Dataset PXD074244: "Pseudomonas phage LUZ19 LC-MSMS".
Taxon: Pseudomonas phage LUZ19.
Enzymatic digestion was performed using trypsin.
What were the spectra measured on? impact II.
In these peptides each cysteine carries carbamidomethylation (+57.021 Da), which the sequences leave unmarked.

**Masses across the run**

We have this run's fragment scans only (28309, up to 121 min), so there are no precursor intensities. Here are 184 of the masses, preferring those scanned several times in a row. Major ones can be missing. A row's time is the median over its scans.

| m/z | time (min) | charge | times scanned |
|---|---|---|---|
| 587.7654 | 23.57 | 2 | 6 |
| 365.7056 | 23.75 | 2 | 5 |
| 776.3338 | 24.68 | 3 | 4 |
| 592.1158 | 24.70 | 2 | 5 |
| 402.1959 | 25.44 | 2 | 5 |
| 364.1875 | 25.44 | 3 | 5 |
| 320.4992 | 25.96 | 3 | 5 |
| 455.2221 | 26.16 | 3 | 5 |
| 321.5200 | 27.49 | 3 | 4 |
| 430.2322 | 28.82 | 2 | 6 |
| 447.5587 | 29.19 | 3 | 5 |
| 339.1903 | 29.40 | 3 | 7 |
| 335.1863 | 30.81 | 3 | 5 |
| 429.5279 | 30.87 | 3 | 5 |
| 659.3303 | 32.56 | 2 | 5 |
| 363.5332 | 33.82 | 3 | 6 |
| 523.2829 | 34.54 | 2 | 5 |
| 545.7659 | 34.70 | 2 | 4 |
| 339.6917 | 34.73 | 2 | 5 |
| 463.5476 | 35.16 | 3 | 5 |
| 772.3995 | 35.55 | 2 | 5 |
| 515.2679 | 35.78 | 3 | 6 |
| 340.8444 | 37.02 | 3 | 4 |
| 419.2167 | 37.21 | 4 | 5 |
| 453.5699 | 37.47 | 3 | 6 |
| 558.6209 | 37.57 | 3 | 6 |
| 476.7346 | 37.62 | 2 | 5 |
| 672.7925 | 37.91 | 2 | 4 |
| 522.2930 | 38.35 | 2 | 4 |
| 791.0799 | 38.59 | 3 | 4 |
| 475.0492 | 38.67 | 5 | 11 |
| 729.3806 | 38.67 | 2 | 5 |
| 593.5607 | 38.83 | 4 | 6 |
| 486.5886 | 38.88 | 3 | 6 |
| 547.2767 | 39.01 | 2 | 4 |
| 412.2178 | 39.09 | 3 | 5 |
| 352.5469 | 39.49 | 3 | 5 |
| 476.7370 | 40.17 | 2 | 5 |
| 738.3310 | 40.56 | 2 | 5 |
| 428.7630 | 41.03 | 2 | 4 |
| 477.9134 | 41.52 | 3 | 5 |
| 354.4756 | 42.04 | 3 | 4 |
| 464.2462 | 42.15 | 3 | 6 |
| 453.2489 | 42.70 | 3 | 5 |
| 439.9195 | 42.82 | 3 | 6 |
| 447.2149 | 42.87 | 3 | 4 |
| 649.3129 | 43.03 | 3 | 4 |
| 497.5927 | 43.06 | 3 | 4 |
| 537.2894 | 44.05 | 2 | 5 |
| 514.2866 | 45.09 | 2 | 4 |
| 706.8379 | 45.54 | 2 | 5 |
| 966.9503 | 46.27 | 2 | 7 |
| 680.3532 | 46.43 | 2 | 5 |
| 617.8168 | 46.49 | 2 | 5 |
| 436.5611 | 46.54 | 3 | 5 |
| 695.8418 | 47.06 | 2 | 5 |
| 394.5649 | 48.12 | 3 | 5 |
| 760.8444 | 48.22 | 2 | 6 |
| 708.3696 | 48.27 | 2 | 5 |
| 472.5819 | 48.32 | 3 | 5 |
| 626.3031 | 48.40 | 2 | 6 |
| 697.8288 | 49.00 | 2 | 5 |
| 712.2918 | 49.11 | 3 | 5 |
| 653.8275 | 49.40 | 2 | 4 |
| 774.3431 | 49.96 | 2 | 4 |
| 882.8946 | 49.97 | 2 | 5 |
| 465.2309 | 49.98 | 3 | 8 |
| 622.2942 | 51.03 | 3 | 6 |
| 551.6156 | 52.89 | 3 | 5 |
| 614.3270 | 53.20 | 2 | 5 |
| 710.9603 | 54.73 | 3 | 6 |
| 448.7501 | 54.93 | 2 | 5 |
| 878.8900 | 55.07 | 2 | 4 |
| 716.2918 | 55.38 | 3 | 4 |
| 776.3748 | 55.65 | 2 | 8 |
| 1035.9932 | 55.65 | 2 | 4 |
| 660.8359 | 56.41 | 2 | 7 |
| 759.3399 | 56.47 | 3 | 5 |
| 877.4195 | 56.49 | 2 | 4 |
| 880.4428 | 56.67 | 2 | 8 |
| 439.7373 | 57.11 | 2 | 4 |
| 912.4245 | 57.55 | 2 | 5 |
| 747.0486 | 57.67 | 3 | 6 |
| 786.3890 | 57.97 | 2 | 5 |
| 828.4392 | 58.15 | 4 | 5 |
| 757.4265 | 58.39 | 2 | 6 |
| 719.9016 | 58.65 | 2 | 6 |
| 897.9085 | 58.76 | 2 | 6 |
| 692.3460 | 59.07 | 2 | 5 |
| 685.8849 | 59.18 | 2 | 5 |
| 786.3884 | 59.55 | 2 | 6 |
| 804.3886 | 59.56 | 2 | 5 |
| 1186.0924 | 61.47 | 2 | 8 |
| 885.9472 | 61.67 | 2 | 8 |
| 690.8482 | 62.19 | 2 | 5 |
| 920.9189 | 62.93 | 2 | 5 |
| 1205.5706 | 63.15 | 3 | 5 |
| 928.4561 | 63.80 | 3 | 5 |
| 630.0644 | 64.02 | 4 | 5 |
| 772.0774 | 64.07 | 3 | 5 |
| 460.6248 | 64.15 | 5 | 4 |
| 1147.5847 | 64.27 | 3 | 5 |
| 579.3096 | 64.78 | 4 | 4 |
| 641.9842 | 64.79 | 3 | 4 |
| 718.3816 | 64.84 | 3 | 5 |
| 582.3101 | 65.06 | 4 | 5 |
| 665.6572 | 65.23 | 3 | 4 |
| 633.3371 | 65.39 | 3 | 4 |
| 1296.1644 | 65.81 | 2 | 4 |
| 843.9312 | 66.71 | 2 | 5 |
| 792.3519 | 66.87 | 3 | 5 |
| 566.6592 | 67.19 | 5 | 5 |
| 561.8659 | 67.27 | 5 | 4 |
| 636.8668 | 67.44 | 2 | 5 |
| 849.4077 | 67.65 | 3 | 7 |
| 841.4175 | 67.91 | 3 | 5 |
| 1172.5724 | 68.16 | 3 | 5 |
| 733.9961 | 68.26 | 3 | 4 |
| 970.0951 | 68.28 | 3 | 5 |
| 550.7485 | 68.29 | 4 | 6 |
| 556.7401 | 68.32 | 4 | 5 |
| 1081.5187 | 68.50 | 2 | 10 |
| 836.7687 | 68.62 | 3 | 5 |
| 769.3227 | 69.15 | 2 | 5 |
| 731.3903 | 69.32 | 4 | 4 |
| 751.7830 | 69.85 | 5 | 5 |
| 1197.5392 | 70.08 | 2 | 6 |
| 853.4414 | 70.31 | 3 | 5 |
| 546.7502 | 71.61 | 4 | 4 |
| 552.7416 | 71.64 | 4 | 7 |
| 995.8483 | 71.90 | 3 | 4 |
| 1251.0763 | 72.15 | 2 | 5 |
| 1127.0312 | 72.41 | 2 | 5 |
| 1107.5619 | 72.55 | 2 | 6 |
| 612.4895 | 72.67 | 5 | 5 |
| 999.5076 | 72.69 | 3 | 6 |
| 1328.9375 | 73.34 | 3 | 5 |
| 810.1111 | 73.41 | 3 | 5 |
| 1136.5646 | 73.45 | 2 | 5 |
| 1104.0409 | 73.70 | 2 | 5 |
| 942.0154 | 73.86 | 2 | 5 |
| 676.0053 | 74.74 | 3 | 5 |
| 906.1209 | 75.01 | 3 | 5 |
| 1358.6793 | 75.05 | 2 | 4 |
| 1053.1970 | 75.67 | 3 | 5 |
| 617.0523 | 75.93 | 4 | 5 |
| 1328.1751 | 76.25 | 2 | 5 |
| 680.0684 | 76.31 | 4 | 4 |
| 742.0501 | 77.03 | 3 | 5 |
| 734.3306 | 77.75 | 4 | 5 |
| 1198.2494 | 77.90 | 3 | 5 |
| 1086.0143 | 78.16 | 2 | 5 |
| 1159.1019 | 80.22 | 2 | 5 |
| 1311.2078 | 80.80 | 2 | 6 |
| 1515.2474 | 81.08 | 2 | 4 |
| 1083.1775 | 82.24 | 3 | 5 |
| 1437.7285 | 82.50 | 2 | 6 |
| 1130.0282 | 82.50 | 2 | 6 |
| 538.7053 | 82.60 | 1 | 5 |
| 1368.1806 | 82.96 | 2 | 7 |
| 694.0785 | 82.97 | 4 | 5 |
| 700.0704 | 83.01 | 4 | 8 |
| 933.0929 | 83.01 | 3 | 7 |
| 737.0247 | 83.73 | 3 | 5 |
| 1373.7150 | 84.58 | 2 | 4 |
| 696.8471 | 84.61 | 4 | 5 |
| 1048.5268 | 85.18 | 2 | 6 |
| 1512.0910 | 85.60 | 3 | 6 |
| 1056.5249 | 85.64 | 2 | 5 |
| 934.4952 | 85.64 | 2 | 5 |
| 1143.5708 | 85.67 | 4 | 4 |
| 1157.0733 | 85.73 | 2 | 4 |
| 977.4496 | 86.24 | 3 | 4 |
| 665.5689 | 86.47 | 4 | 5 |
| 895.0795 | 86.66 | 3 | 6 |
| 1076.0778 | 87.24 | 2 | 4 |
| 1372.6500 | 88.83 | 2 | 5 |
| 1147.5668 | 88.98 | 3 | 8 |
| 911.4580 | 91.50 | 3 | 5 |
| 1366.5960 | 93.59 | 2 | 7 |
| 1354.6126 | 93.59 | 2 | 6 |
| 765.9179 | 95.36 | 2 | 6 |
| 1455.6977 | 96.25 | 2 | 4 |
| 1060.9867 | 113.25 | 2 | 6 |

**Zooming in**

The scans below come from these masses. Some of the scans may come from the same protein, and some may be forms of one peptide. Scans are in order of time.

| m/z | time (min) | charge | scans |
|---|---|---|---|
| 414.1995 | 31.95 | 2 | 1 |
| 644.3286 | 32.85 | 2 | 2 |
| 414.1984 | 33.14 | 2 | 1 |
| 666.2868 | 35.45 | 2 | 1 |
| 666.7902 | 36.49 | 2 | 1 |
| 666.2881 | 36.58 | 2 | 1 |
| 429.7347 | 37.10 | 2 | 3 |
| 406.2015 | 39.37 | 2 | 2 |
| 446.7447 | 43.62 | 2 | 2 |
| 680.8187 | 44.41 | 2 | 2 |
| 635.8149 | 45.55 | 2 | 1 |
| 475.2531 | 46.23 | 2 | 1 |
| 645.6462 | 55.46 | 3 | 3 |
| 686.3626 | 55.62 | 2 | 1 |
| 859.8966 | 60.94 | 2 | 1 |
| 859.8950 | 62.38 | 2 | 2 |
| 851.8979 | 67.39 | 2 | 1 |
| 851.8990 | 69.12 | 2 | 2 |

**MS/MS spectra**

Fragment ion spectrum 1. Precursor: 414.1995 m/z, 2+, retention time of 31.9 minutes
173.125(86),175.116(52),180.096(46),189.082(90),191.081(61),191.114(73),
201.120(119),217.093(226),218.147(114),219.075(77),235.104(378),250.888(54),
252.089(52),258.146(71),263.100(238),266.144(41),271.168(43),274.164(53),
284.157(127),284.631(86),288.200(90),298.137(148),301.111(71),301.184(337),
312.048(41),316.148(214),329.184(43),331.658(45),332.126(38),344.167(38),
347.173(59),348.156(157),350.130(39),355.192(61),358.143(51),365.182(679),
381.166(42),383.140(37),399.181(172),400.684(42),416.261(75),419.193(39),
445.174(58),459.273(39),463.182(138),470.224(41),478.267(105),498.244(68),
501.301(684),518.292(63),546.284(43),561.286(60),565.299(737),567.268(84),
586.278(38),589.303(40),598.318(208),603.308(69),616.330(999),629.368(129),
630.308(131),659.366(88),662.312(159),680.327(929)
Leading candidate: FDSIM(ox)AK (confidence 0.99)
From: Internal virion protein (gp37, A9J7C5)
Identified fragments: y6 (680.327) | y5 (565.299) | y5-CH4SO (501.301) | y3 (365.182) | a2 (235.104) | y3-CH4SO (301.184) | b2 (263.100) | internal DSI (316.148) | y6-H2O (662.312) | y3-NH3 (348.156) | internal DSI-H2O (298.137) | internal DSIM(ox) (463.182) | y2-NH3 (201.120) | y2 (218.147) | y4 (478.267) | y3-H2O (347.173) | y6-H2O(2+) (331.658) | internal SIM(ox)A (419.193) | b3 (350.130) | b3-H2O (332.126)

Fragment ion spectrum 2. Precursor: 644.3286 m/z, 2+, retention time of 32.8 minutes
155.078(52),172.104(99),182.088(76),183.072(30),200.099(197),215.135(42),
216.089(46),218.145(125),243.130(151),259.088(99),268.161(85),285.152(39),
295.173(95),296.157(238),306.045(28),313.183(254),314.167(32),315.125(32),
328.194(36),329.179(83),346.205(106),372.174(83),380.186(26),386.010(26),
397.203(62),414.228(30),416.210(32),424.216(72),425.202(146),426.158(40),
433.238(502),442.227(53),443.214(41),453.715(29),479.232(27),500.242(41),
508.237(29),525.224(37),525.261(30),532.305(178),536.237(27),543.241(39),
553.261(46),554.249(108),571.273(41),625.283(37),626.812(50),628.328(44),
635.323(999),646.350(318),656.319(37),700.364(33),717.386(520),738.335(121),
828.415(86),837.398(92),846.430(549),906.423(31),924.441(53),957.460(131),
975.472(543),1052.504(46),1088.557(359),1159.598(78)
Leading candidate: QALEEANVSQAK (confidence 0.99)
From: Internal virion protein (gp37, A9J7C5)
Identified fragments: precursor-H2O(2+) (635.323) | y8 (846.430) | y9 (975.472) | y7 (717.386) | y4 (433.238) | y10 (1088.557) | y6 (646.350) | b3 (313.183) | b3-NH3 (296.157) | y5 (532.305) | b4-NH3 (425.202) | y9-H2O (957.460) | b7-H2O (738.335) | b5-NH3 (554.249) | y3 (346.205) | b3-H2O (295.173) | b8-H2O (837.398) | y8-H2O (828.415) | y3-NH3 (329.179) | internal LEE (372.174) | y11 (1159.598) | b4-H2O (424.216) | b9-H2O (924.441) | b4 (442.227) | b5-H2O (553.261) | b10-H2O (1052.504) | internal ALEE (443.214) | b5 (571.273) | internal ANV (285.152) | b6-NH3 (625.283) | y3-H2O (328.194) | y7-NH3 (700.364) | internal ALE (314.167) | y4-NH3 (416.210) | y9-H2O(2+) (479.232)

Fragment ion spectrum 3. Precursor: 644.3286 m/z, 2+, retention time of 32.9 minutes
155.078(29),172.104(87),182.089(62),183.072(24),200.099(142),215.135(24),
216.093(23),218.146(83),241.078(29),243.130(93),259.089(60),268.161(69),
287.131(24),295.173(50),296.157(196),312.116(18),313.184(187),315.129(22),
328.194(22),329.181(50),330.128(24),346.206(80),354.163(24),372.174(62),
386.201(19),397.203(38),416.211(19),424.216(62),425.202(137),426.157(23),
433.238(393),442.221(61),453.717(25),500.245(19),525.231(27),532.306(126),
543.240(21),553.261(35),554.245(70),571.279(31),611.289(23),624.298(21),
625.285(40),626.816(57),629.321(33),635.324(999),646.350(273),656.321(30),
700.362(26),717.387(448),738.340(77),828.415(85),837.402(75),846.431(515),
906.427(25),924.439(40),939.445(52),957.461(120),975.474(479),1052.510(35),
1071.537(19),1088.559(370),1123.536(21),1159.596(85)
Same precursor as scan 2 and at about the same time. Recurring here: scan 2's y4, y5, y6, y7, y8, y9, y10 and y11.
Leading candidate: QALEEANVSQAK (confidence 0.99)
From: Internal virion protein (gp37, A9J7C5)
Identified fragments: precursor-H2O(2+) (635.324) | y8 (846.431) | y9 (975.474) | y7 (717.387) | y4 (433.238) | y10 (1088.559) | y6 (646.350) | b3-NH3 (296.157) | b3 (313.184) | b2 (200.099) | b4-NH3 (425.202) | y5 (532.306) | y9-H2O (957.461) | y8-H2O (828.415) | y11 (1159.596) | y2 (218.146) | y3 (346.206) | b7-H2O (738.340) | b8-H2O (837.402) | b5-NH3 (554.245) | b2-H2O (182.089) | b4-H2O (424.216) | internal LEE (372.174) | b4 (442.221) | internal EE (259.089) | y3-NH3 (329.181) | b3-H2O (295.173) | b9-H2O (924.439) | b6-NH3 (625.285) | b5-H2O (553.261) | b10-H2O (1052.510) | y6-NH3 (629.321) | b5 (571.279) | y7-NH3 (700.362) | internal SQA (287.131) | internal LEE-H2O (354.163) | internal EEA (330.128) | y3-H2O (328.194) | internal EAN (315.129) | b11-H2O (1123.536) | b6-H2O (624.298) | y4-NH3 (416.211) | internal VSQA (386.201) | y10-NH3 (1071.537) | internal EEA-H2O (312.116)

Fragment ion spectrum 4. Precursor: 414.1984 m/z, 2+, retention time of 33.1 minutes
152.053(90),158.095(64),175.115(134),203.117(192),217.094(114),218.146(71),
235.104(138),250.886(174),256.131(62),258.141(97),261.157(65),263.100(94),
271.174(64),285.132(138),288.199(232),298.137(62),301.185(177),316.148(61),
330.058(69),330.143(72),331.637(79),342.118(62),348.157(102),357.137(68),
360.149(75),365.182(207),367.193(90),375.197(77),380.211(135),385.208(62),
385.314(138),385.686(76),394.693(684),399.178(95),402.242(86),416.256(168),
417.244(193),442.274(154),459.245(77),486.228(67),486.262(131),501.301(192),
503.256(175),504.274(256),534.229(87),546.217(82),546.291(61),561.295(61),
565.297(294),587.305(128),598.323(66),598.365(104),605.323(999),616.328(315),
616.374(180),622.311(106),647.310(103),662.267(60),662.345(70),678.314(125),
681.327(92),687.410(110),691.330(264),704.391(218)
Leading candidate: unassigned

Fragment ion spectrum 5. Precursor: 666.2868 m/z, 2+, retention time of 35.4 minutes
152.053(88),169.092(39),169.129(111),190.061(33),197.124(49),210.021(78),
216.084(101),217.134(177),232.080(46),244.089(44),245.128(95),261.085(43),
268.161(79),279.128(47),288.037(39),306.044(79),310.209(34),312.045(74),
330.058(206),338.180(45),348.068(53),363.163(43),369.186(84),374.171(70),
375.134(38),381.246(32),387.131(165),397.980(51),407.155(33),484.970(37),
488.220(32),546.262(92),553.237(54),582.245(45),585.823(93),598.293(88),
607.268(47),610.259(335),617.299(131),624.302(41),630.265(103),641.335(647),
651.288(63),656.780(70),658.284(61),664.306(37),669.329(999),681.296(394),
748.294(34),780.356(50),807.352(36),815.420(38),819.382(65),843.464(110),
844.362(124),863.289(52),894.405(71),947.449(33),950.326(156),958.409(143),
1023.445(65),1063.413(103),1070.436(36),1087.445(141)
Leading candidate: LMENYAGSM(ox)SGR (confidence 0.99)
From: Internal virion protein (gp37, A9J7C5)
Identified fragments: y7 (681.296) | y6 (610.259) | a2 (217.134) | y9 (958.409) | y10 (1087.445) | y7-CH4SO (617.299) | y8 (844.362) | b2 (245.128) | y6-CH4SO (546.262) | y9-CH4SO (894.405) | b3 (374.171) | y10-CH4SO (1023.445) | b5 (651.288) | y5 (553.237) | y8-CH4SO (780.356) | internal MEN (375.134) | y10-NH3 (1070.436) | internal ENY (407.155) | b4 (488.220)

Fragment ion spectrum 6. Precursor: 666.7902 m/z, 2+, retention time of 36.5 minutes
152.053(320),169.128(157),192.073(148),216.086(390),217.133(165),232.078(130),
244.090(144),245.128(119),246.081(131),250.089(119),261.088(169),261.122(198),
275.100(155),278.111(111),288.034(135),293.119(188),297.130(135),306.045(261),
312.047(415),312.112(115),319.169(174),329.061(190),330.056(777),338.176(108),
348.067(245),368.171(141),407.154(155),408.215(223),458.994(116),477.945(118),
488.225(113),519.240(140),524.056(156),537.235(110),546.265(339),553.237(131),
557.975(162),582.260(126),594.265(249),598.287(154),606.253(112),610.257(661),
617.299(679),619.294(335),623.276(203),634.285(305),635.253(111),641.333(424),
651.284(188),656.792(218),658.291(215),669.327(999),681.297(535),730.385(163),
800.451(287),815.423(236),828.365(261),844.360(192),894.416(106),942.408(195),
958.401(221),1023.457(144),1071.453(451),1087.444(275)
Leading candidate: LMENYAGSM(ox)SGR picked at isotope +1 (confidence 0.99)
From: Internal virion protein (gp37, A9J7C5)
Identified fragments: y7-CH4SO (617.299) | y6 (610.257) | y7 (681.297) | y6-CH4SO (546.265) | precursor-CH4SO(2+) (634.285) | y10 (1087.444) | y9 (958.401) | y8 (844.360) | b5 (651.284) | y3 (319.169) | a2 (217.133) | y5 (553.237) | b2 (245.128) | b4 (488.225)

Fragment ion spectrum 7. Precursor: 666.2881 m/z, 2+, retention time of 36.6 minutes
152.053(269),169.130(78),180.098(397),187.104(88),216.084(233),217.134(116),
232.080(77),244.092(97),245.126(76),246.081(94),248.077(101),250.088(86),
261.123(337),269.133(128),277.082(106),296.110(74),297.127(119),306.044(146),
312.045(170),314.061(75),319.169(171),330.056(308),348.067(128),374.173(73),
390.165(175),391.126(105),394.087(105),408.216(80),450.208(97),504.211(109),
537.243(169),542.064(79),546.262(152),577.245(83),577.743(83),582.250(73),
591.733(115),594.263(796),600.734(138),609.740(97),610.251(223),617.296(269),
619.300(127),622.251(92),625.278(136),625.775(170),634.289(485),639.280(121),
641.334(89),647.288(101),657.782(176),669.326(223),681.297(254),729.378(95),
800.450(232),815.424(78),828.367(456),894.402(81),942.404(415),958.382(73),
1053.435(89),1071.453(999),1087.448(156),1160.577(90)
Leading candidate: LM(ox)ENYAGSMSGR (confidence 0.99)
From: Internal virion protein (gp37, A9J7C5)
Identified fragments: y10 (1071.453) | y6 (594.263) | precursor-CH4SO(2+) (634.289) | y8 (828.367) | y9 (942.404) | b2 (261.123) | precursor-NH3(2+) (657.782) | b3 (390.165) | y3 (319.169) | y5 (537.243) | y11-H2O(2+) (600.734) | b4 (504.211) | internal M(ox)EN (391.126) | y7-H2O (647.288) | y11(2+) (609.740) | y4 (450.208) | y10-H2O (1053.435) | y11-CH4SO(2+) (577.743) | y6-NH3 (577.245)

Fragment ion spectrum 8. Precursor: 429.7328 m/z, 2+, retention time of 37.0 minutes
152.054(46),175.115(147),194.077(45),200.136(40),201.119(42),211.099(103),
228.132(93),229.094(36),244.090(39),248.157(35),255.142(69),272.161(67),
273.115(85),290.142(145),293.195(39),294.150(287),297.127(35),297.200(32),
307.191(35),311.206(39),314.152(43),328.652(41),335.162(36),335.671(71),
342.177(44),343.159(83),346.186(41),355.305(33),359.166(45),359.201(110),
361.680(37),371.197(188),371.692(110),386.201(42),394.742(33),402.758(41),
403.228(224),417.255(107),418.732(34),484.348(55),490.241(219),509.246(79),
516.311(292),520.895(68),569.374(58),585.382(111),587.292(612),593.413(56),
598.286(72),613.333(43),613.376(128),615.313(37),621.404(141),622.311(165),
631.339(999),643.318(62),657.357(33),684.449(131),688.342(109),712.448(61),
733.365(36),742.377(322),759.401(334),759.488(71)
Leading candidate: VQDLIDR (confidence 0.99)
From: Internal virion protein (gp37, A9J7C5)
Identified fragments: y5 (631.339) | y6 (759.401) | y6-NH3 (742.377) | y4 (516.311) | y3 (403.228) | y6-H2O(2+) (371.197) | y1 (175.115) | y2 (290.142) | y6-NH3(2+) (371.692) | b2 (228.132) | y2-NH3 (273.115) | b3 (343.159) | y5-H2O (613.333) | y3-NH3 (386.201) | a2 (200.136) | internal QD (244.090)

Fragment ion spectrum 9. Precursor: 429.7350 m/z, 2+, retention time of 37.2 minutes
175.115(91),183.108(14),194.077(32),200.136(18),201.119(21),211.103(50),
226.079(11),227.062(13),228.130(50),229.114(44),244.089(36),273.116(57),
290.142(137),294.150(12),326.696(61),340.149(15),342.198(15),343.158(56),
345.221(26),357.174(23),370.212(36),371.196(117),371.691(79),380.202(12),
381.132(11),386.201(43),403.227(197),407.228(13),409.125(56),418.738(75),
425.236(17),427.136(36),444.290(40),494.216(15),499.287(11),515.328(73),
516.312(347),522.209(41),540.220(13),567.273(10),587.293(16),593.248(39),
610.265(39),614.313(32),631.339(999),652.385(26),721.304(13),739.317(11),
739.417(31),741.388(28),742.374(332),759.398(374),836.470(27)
Same precursor as scan 8 and at about the same time. Shared peaks include that scan's b2, b3, y1, y2, y3, y4, y5 and y6.
Leading candidate: VQDLIDR (confidence 0.99)
From: Internal virion protein (gp37, A9J7C5)
Identified fragments: y5 (631.339) | y6 (759.398) | y4 (516.312) | y6-NH3 (742.374) | y3 (403.227) | y2 (290.142) | y6-H2O(2+) (371.196) | y1 (175.115) | y6-NH3(2+) (371.691) | y2-NH3 (273.116) | b3 (343.158) | b2 (228.130) | b2-NH3 (211.103) | y3-NH3 (386.201) | y5-NH3 (614.313) | y6-H2O (741.388) | internal QDL (357.174) | a2 (200.136) | internal DLI (342.198) | y6(2+) (380.202) | y4-NH3 (499.287)

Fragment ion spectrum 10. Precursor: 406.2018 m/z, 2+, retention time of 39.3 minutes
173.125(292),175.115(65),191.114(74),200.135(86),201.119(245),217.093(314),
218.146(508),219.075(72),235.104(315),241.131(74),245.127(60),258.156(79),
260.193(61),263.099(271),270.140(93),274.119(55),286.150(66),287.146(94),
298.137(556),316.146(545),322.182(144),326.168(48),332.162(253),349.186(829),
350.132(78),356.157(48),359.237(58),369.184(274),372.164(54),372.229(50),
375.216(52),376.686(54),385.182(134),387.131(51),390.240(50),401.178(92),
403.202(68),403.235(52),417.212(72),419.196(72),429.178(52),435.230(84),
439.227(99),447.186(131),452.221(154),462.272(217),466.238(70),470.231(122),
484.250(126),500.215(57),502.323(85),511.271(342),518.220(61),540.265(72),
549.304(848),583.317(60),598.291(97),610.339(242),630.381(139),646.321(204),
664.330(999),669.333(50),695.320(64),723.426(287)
Against scan 1, the neutral mass is about 16.00 Da lighter. Recurring here: that scan's b2, b3 and y2. Moved by the same mass: that scan's y3 to 349.186, y4 to 462.272, y5 to 549.304, y6 to 664.330.
Leading candidate: FDSIMAK (confidence 0.98)
From: Internal virion protein (gp37, A9J7C5)
Identified fragments: y6 (664.330) | y5 (549.304) | y3 (349.186) | internal DSI-H2O (298.137) | internal DSI (316.146) | y2 (218.146) | a2 (235.104) | b2 (263.099) | y3-NH3 (332.162) | y2-NH3 (201.119) | y4 (462.272) | y6-H2O (646.321) | internal DSIM (447.186) | b3 (350.132)

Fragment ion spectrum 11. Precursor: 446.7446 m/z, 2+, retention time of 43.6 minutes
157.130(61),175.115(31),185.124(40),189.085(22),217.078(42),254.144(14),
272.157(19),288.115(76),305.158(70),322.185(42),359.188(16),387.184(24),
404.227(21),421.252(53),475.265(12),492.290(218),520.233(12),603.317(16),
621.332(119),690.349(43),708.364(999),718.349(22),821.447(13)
Leading candidate: AISEAVFR (confidence 0.99)
From: Internal virion protein (gp37, A9J7C5)
Identified fragments: y6 (708.364) | y4 (492.290) | y5 (621.332) | internal SEA (288.115) | y2-NH3 (305.158) | a2 (157.130) | y3 (421.252) | y6-H2O (690.349) | y2 (322.185) | b2 (185.124) | y1 (175.115) | internal SEAV (387.184) | y3-NH3 (404.227) | b3 (272.157) | y5-H2O (603.317) | y7 (821.447) | y4-NH3 (475.265)

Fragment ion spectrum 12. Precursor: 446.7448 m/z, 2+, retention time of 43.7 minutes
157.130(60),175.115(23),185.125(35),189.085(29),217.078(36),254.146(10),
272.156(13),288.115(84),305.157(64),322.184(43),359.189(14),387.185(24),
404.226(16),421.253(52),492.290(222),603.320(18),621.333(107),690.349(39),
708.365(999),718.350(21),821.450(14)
Same precursor as scan 11 and at about the same time. Shared peaks include that scan's b3, y1, y2, y3, y4, y5, y6 and y7.
Leading candidate: AISEAVFR (confidence 0.99)
From: Internal virion protein (gp37, A9J7C5)
Identified fragments: y6 (708.365) | y4 (492.290) | y5 (621.333) | internal SEA (288.115) | y2-NH3 (305.157) | a2 (157.130) | y3 (421.253) | y2 (322.184) | y6-H2O (690.349) | b2 (185.125) | internal SEAV (387.185) | y1 (175.115) | y5-H2O (603.320) | y3-NH3 (404.226) | y7 (821.450) | b3 (272.156) | b3-H2O (254.146)

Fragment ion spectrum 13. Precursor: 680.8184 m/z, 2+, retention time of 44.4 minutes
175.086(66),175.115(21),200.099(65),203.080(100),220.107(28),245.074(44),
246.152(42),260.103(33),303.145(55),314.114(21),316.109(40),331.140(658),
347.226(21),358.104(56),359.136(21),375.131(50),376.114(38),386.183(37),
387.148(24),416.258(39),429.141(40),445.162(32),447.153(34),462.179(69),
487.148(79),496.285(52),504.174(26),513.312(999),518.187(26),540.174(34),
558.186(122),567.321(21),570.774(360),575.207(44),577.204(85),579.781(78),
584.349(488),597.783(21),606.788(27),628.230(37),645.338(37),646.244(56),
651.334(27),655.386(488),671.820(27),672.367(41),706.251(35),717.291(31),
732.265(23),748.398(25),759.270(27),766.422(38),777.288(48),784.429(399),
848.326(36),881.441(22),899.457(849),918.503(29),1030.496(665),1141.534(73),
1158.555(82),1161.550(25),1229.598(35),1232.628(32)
Leading candidate: MAQMDEAAPGLAR (confidence 0.99)
From: Internal virion protein (gp37, A9J7C5)
Identified fragments: y5 (513.312) | y9 (899.457) | y10 (1030.496) | b3 (331.140) | y6 (584.349) | y7 (655.386) | y8 (784.429) | y11-H2O(2+) (570.774) | b5 (577.204) | y11 (1158.555) | y11(2+) (579.781) | y11-NH3 (1141.534) | b4 (462.179) | internal MDE-H2O (358.104) | a3 (303.145) | y5-NH3 (496.285) | internal QMD (375.131) | b7 (777.288) | internal DE (245.074) | y2 (246.152) | y4 (416.258) | y8-H2O (766.422) | internal MDE (376.114) | b8 (848.326) | y12 (1229.598) | b6 (706.251) | internal MDEA (447.153) | y12-NH3(2+) (606.788) | precursor-H2O(2+) (671.820) | b7-H2O (759.270) | internal QMDE (504.174) | internal DEAA (387.148) | y9-H2O (881.441) | b3-NH3 (314.114) | y6-NH3 (567.321)
Probable co-eluting peptide: KANEGLTWNSLK, 2+, precursor 680.86. Ions: y3 (347.226) | y6 (748.398) | y8 (918.503) | y11 (1232.628)

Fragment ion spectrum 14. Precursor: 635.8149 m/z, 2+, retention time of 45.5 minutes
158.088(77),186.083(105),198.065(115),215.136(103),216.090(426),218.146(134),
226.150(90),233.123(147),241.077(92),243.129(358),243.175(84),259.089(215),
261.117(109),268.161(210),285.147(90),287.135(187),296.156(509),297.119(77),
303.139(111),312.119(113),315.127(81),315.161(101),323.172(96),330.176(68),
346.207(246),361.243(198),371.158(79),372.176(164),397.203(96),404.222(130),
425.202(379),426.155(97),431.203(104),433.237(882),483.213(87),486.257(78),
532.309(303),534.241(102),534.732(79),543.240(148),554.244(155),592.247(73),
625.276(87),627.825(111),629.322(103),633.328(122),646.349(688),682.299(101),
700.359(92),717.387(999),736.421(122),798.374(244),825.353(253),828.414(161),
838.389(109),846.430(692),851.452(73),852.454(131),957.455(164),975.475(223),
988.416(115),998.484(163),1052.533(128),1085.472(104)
Relative to scan 2, the neutral mass is about 17.03 Da lighter. The peaks in common include scan 2's y3, y4, y5, y6, y7, y8 and y9. Moved by the same mass: that scan's b3 to 296.156, b4 to 425.202, b5 to 554.244.
Leading candidate: (pyro)-QALEEANVSQAK (confidence 0.99)
From: Internal virion protein (gp37, A9J7C5)
Identified fragments: y7 (717.387) | y4 (433.237) | y8 (846.430) | y6 (646.349) | b3 (296.156) | b4 (425.202) | y5 (532.309) | y3 (346.207) | y9 (975.475) | a3 (268.161) | internal SQA (287.135) | y9-H2O (957.455) | internal LEE (372.176) | y8-H2O (828.414) | b5 (554.244) | y2 (218.146) | b8 (838.389) | y6-NH3 (629.322) | y6-NH3(2+) (315.161) | y7-NH3 (700.359) | b6 (625.276) | internal EAN (315.127) | internal EAN-H2O (297.119)

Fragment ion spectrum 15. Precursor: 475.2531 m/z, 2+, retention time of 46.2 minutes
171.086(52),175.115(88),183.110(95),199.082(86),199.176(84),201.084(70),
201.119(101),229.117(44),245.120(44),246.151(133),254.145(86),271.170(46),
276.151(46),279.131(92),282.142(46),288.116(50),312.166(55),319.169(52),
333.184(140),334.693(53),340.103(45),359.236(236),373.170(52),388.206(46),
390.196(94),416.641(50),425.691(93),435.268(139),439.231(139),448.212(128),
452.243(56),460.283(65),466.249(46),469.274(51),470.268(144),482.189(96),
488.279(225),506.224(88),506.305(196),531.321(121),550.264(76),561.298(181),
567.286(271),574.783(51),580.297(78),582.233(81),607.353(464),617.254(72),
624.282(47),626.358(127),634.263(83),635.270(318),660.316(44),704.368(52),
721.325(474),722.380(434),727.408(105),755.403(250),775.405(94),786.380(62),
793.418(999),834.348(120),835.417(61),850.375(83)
Leading candidate: GVADTAFIR (confidence 0.99)
From: Internal virion protein (gp37, A9J7C5)
Identified fragments: y7 (793.418) | y5 (607.353) | y6 (722.380) | y4 (506.305) | y3 (435.268) | y6-H2O (704.368) | internal ADT (288.116) | precursor-H2O(2+) (466.249) | y7-H2O(2+) (388.206)

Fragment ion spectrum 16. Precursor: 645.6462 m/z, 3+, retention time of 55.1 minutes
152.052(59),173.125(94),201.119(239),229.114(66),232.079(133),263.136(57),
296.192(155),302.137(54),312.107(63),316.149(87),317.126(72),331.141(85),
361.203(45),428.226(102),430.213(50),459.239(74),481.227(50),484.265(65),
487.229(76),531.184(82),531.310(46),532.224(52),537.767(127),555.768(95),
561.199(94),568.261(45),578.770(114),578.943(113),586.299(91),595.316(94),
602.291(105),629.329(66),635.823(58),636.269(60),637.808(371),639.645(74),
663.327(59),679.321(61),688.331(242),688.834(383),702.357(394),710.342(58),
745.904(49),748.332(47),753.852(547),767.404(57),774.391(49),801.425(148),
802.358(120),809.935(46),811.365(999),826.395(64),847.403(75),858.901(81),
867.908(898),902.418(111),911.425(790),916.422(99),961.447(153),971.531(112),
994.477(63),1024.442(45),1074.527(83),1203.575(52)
Leading candidate: LSLDMTAEINHN(deam)GTVYR (confidence 0.98)
From: Internal virion protein (gp37, A9J7C5)
Identified fragments: y14(2+) (811.365) | y15(2+) (867.908) | y16(2+) (911.425) | y13(2+) (753.852) | y12(2+) isotope (688.834) | y11(2+) (637.808) | y12(2+) (688.331) | y8 (961.447) | y9(2+) (537.767) | y14-H2O(2+) (802.358) | y15(3+) (578.943) | y16-H2O(2+) (902.418) | y10(2+) (602.291) | a2 (173.125) | y5 (595.316) | internal SLD (316.149) | y9 (1074.527) | y15-H2O(2+) (858.901) | y7 (847.403) | precursor-H2O(3+) (639.645) | y12-H2O(2+) (679.321) | y6 (710.342) | internal VY (263.136) | internal TAE (302.137) | y10 (1203.575) | y8(2+) (481.227)

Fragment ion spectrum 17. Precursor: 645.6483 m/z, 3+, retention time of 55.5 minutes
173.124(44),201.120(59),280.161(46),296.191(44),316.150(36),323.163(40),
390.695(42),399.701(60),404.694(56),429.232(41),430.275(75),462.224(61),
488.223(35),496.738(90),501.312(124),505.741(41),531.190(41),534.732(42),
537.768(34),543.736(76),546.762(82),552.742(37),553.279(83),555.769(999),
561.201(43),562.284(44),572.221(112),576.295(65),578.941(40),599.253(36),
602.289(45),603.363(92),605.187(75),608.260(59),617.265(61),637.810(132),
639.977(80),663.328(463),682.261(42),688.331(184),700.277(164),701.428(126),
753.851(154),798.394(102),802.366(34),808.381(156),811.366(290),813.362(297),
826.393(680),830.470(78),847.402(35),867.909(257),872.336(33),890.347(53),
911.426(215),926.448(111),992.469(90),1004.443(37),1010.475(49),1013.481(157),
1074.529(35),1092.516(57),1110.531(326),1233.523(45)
The same precursor as scan 16 and at about the same time. Recurring here: that scan's y10(2+), y11(2+), y12(2+), y13(2+), y14(2+), y15(2+), y15(3+) and y16(2+).
Leading candidate: LSLDMTAEINHN(deam)GTVYR (confidence 0.85)
From: Internal virion protein (gp37, A9J7C5)
Identified fragments: y14(2+) (811.366) | y15(2+) (867.909) | y16(2+) (911.426) | y12(2+) (688.331) | y13(2+) (753.851) | y11(2+) (637.810) | b2 (201.120) | y10(2+) (602.289) | b4 (429.232) | y15(3+) (578.941) | internal SLD (316.150) | y9 (1074.529) | y7 (847.402) | y14-H2O(2+) (802.366) | y9(2+) (537.768)

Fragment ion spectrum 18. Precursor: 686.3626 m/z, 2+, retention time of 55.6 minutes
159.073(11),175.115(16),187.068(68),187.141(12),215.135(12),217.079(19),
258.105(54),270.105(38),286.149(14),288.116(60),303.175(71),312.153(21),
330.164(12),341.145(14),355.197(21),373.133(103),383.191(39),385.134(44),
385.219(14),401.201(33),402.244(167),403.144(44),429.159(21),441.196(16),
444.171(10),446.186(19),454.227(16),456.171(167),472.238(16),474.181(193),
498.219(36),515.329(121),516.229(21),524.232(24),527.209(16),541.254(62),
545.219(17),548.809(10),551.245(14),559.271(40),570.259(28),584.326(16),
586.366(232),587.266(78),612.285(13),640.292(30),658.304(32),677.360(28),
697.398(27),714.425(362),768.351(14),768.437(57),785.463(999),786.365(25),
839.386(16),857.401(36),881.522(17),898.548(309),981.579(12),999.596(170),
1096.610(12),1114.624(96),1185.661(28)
Leading candidate: ADADTIAQAIVQR (confidence 0.99)
From: Internal virion protein (gp37, A9J7C5)
Identified fragments: y7 (785.463) | y6 (714.425) | y8 (898.548) | y5 (586.366) | b5 (474.181) | y9 (999.596) | y3 (402.244) | b5-H2O (456.171) | y4 (515.329) | b4 (373.133) | y10 (1114.624) | b6 (587.266) | y2 (303.175) | b2 (187.068) | internal ADT (288.116) | y7-NH3 (768.437) | b3 (258.105) | internal DADT (403.144) | a6 (559.271) | internal ADT-H2O (270.105) | b9 (857.401) | internal ADTI (401.201) | b7 (658.304) | b7-H2O (640.292) | y11 (1185.661) | precursor-H2O(2+) (677.360) | y6-NH3 (697.398) | b8 (786.365) | internal DTI-H2O (312.153) | a5 (446.186) | y8-NH3 (881.522) | y11-H2O(2+) (584.326) | b9-H2O (839.386) | y2-NH3 (286.149) | y3-NH3 (385.219) | b8-H2O (768.351) | y9-H2O (981.579) | internal DTI (330.164) | y10-H2O (1096.610) | y10-H2O(2+) (548.809)

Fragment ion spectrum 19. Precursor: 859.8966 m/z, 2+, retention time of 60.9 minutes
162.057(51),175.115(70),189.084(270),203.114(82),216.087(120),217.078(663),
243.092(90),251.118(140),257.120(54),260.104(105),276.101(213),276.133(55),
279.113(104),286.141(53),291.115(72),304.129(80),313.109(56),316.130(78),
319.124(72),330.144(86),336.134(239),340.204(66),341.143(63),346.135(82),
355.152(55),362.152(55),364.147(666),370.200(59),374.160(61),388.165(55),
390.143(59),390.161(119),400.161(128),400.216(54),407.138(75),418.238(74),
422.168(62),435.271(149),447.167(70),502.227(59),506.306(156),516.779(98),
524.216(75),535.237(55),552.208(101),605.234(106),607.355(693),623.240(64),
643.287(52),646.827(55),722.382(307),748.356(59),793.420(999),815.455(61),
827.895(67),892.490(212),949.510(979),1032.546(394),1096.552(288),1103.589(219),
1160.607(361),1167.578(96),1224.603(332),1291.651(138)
Against scan 15, this peptide measures about 769.29 Da heavier. Recurring here: scan 15's y3, y4, y5, y6 and y7.
Leading candidate: SEFMGAM(ox)GVADTAFIR (confidence 0.99)
From: Internal virion protein (gp37, A9J7C5)
Identified fragments: y7 (793.420) | y9 (949.510) | y5 (607.355) | b3 (364.147) | b2 (217.078) | y10-CH4SO (1032.546) | y12-CH4SO (1160.607) | y12 (1224.603) | y6 (722.382) | y10 (1096.552) | a2 (189.084) | y11-CH4SO (1103.589) | internal GAM(ox) (276.101) | y8 (892.490) | y4 (506.306) | y3 (435.271) | y13-CH4SO (1291.651) | b6-H2O (605.234) | internal MGA (260.104) | internal FM (279.113) | b5 (552.208) | y11 (1167.578) | b3-H2O (346.135) | a5 (524.216) | internal MGAM(ox) (407.138) | y3-NH3 (418.238) | precursor-CH4SO(2+) (827.895) | b6 (623.240) | internal VAD (286.141)

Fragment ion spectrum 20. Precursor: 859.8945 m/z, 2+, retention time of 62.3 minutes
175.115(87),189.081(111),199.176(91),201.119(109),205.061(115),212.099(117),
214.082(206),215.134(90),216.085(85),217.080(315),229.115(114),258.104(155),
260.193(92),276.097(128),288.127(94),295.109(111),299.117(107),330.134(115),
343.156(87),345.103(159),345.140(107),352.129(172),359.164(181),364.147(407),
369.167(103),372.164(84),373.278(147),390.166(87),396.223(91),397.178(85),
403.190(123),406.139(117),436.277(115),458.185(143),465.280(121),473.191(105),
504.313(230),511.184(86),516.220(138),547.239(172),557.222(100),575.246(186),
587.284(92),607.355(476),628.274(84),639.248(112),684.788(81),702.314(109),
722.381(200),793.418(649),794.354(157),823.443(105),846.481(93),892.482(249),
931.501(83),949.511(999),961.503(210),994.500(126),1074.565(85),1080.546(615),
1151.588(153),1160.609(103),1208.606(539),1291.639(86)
Same precursor as scan 19. A modification may sit on another residue here, which would move the fragments between the two sites. Shared peaks include that scan's b2, b3, y5, y6, y7, y8 and y9.
Leading candidate: SEFM(ox)GAMGVADTAFIR (confidence 0.99)
From: Internal virion protein (gp37, A9J7C5)
Identified fragments: y9 (949.511) | y7 (793.418) | y10 (1080.546) | y12 (1208.606) | y5 (607.355) | b3 (364.147) | b2 (217.080) | y8 (892.482) | y6 (722.381) | b6-CH4SO (575.246) | internal FM(ox)G (352.129) | y11 (1151.588) | b6 (639.248) | internal FM(ox) (295.109) | y13-CH4SO (1291.639) | b4 (511.184) | y9-H2O (931.501)

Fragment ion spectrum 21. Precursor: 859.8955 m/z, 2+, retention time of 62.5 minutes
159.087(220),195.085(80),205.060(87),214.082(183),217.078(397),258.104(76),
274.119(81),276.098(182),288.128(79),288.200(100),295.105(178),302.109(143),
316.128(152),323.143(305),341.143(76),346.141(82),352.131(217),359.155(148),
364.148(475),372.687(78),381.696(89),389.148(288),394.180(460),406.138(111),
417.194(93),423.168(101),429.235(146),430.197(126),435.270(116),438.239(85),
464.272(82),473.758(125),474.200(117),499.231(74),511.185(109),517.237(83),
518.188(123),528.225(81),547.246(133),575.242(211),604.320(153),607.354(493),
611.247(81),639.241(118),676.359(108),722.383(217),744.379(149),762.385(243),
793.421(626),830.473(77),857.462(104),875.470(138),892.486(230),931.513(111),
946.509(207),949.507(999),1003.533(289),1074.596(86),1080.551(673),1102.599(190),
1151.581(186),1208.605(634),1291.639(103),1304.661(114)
Same precursor as scan 20 and at about the same time. The peaks in common include that scan's y5, y6, y7, y8, y9, y10, y11 and y12.
Leading candidate: SEFM(ox)GAMGVADTAFIR (confidence 0.99)
From: Internal virion protein (gp37, A9J7C5)
Identified fragments: y9 (949.507) | y10 (1080.551) | y12 (1208.605) | y7 (793.421) | y5 (607.354) | b3 (364.148) | b2 (217.078) | y8 (892.486) | internal FM(ox)G (352.131) | y6 (722.383) | b6-CH4SO (575.242) | y11 (1151.581) | internal M(ox)GA (276.098) | internal ADTA (359.155) | y8-NH3 (875.470) | b6 (639.241) | y3 (435.270) | b4 (511.185) | y13-CH4SO (1291.639) | internal FM(ox)GA (423.168) | y2 (288.200) | y8-NH3(2+) (438.239) | b3-H2O (346.141) | a6 (611.247)

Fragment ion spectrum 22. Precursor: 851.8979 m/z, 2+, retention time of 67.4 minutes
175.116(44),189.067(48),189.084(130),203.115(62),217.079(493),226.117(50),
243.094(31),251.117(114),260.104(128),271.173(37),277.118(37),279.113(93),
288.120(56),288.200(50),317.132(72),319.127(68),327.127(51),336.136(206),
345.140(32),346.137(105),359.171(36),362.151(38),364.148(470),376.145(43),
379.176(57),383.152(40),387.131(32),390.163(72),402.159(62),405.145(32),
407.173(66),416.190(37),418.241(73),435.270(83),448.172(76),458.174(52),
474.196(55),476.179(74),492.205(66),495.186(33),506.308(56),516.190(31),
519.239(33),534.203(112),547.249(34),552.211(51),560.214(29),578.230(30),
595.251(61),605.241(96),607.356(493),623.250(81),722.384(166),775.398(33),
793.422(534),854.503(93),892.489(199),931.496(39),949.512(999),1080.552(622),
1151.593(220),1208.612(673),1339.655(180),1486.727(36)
Against scan 20, the neutral mass is about 15.99 Da lighter. Recurring here: scan 20's y5, y6, y7, y8, y9, y10, y11 and y12. Shifted by that mass: that scan's b4 to 495.186, b6 to 623.250.
Leading candidate: SEFMGAMGVADTAFIR (confidence 0.99)
From: Internal virion protein (gp37, A9J7C5)
Identified fragments: y9 (949.512) | y12 (1208.612) | y10 (1080.552) | y7 (793.422) | b2 (217.079) | y5 (607.356) | b3 (364.148) | y11 (1151.593) | internal FMG (336.136) | y8 (892.489) | y13 (1339.655) | y6 (722.384) | a2 (189.084) | b5-H2O (534.203) | b3-H2O (346.137) | b6-H2O (605.241) | y3 (435.270) | b6 (623.250) | y3-NH3 (418.241) | internal FMGA (407.173) | a6 (595.251) | internal ADT (288.120) | y4 (506.308) | b5 (552.211) | y2 (288.200) | y1 (175.116) | y9-H2O (931.496) | internal EF (277.118) | y2-NH3 (271.173) | y14 (1486.727) | y7-H2O (775.398) | b4 (495.186)

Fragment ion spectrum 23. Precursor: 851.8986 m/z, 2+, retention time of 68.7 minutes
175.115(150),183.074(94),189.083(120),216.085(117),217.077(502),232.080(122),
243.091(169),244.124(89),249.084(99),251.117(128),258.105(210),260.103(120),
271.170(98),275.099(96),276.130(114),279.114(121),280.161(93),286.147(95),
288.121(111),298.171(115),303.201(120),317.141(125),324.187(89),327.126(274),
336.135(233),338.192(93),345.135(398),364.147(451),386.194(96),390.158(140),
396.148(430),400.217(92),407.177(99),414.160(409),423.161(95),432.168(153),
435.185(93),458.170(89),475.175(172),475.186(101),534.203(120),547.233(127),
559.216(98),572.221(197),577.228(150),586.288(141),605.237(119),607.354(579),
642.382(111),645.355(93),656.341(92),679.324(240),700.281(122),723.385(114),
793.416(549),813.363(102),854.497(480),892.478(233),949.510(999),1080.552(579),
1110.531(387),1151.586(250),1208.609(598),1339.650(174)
Same precursor as scan 22. Recurring here: that scan's y5, y7, y8, y9, y10, y11, y12 and y13.
Leading candidate: SEFMGAMGVADTAFIR (confidence 0.99)
From: Internal virion protein (gp37, A9J7C5)
Identified fragments: y9 (949.510) | y12 (1208.609) | y5 (607.354) | y10 (1080.552) | y7 (793.416) | b3 (364.147) | y11 (1151.586) | internal FMG (336.135) | y8 (892.478) | y13 (1339.650) | b5-H2O (534.203) | b6-H2O (605.237) | internal ADT (288.121) | internal FMGA (407.177) | internal DTAF (435.185)

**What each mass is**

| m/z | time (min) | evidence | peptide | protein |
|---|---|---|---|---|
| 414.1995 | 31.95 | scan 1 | FDSIM(ox)AK | gp37 |
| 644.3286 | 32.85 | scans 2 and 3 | QALEEANVSQAK | gp37 |
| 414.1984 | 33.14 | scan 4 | unassigned | - |
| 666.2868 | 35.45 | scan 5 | LMENYAGSM(ox)SGR | gp37 |
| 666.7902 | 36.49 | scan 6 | LMENYAGSM(ox)SGR picked at isotope +1 | gp37 |
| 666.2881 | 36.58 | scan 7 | LM(ox)ENYAGSMSGR | gp37 |
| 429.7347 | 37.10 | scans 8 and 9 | VQDLIDR | gp37 |
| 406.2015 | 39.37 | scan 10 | FDSIMAK | gp37 |
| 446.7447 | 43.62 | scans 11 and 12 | AISEAVFR | gp37 |
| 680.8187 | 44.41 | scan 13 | MAQMDEAAPGLAR | gp37 |
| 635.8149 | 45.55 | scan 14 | (pyro)-QALEEANVSQAK | gp37 |
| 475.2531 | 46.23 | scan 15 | GVADTAFIR | gp37 |
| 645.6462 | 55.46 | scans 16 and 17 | LSLDMTAEINHN(deam)GTVYR | gp37 |
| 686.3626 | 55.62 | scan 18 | ADADTIAQAIVQR | gp37 |
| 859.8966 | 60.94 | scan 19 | SEFMGAM(ox)GVADTAFIR | gp37 |
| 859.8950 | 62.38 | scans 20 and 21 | SEFM(ox)GAMGVADTAFIR | gp37 |
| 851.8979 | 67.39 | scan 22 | SEFMGAMGVADTAFIR | gp37 |
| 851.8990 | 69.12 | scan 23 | SEFMGAMGVADTAFIR | gp37 |

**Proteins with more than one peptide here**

- Scans 1, 2, 3, 5, 6, 7, 8, 9, 10, 11, 12, 13, 14, 15, 16, 17, 18, 19, 20, 21, 22 and 23: 10 peptides of Internal virion protein (gp37, A9J7C5). These scans cover residues 766-778, 780-787, 795-807, 817-851, 869-892 and 897-908 of its 1337 residues.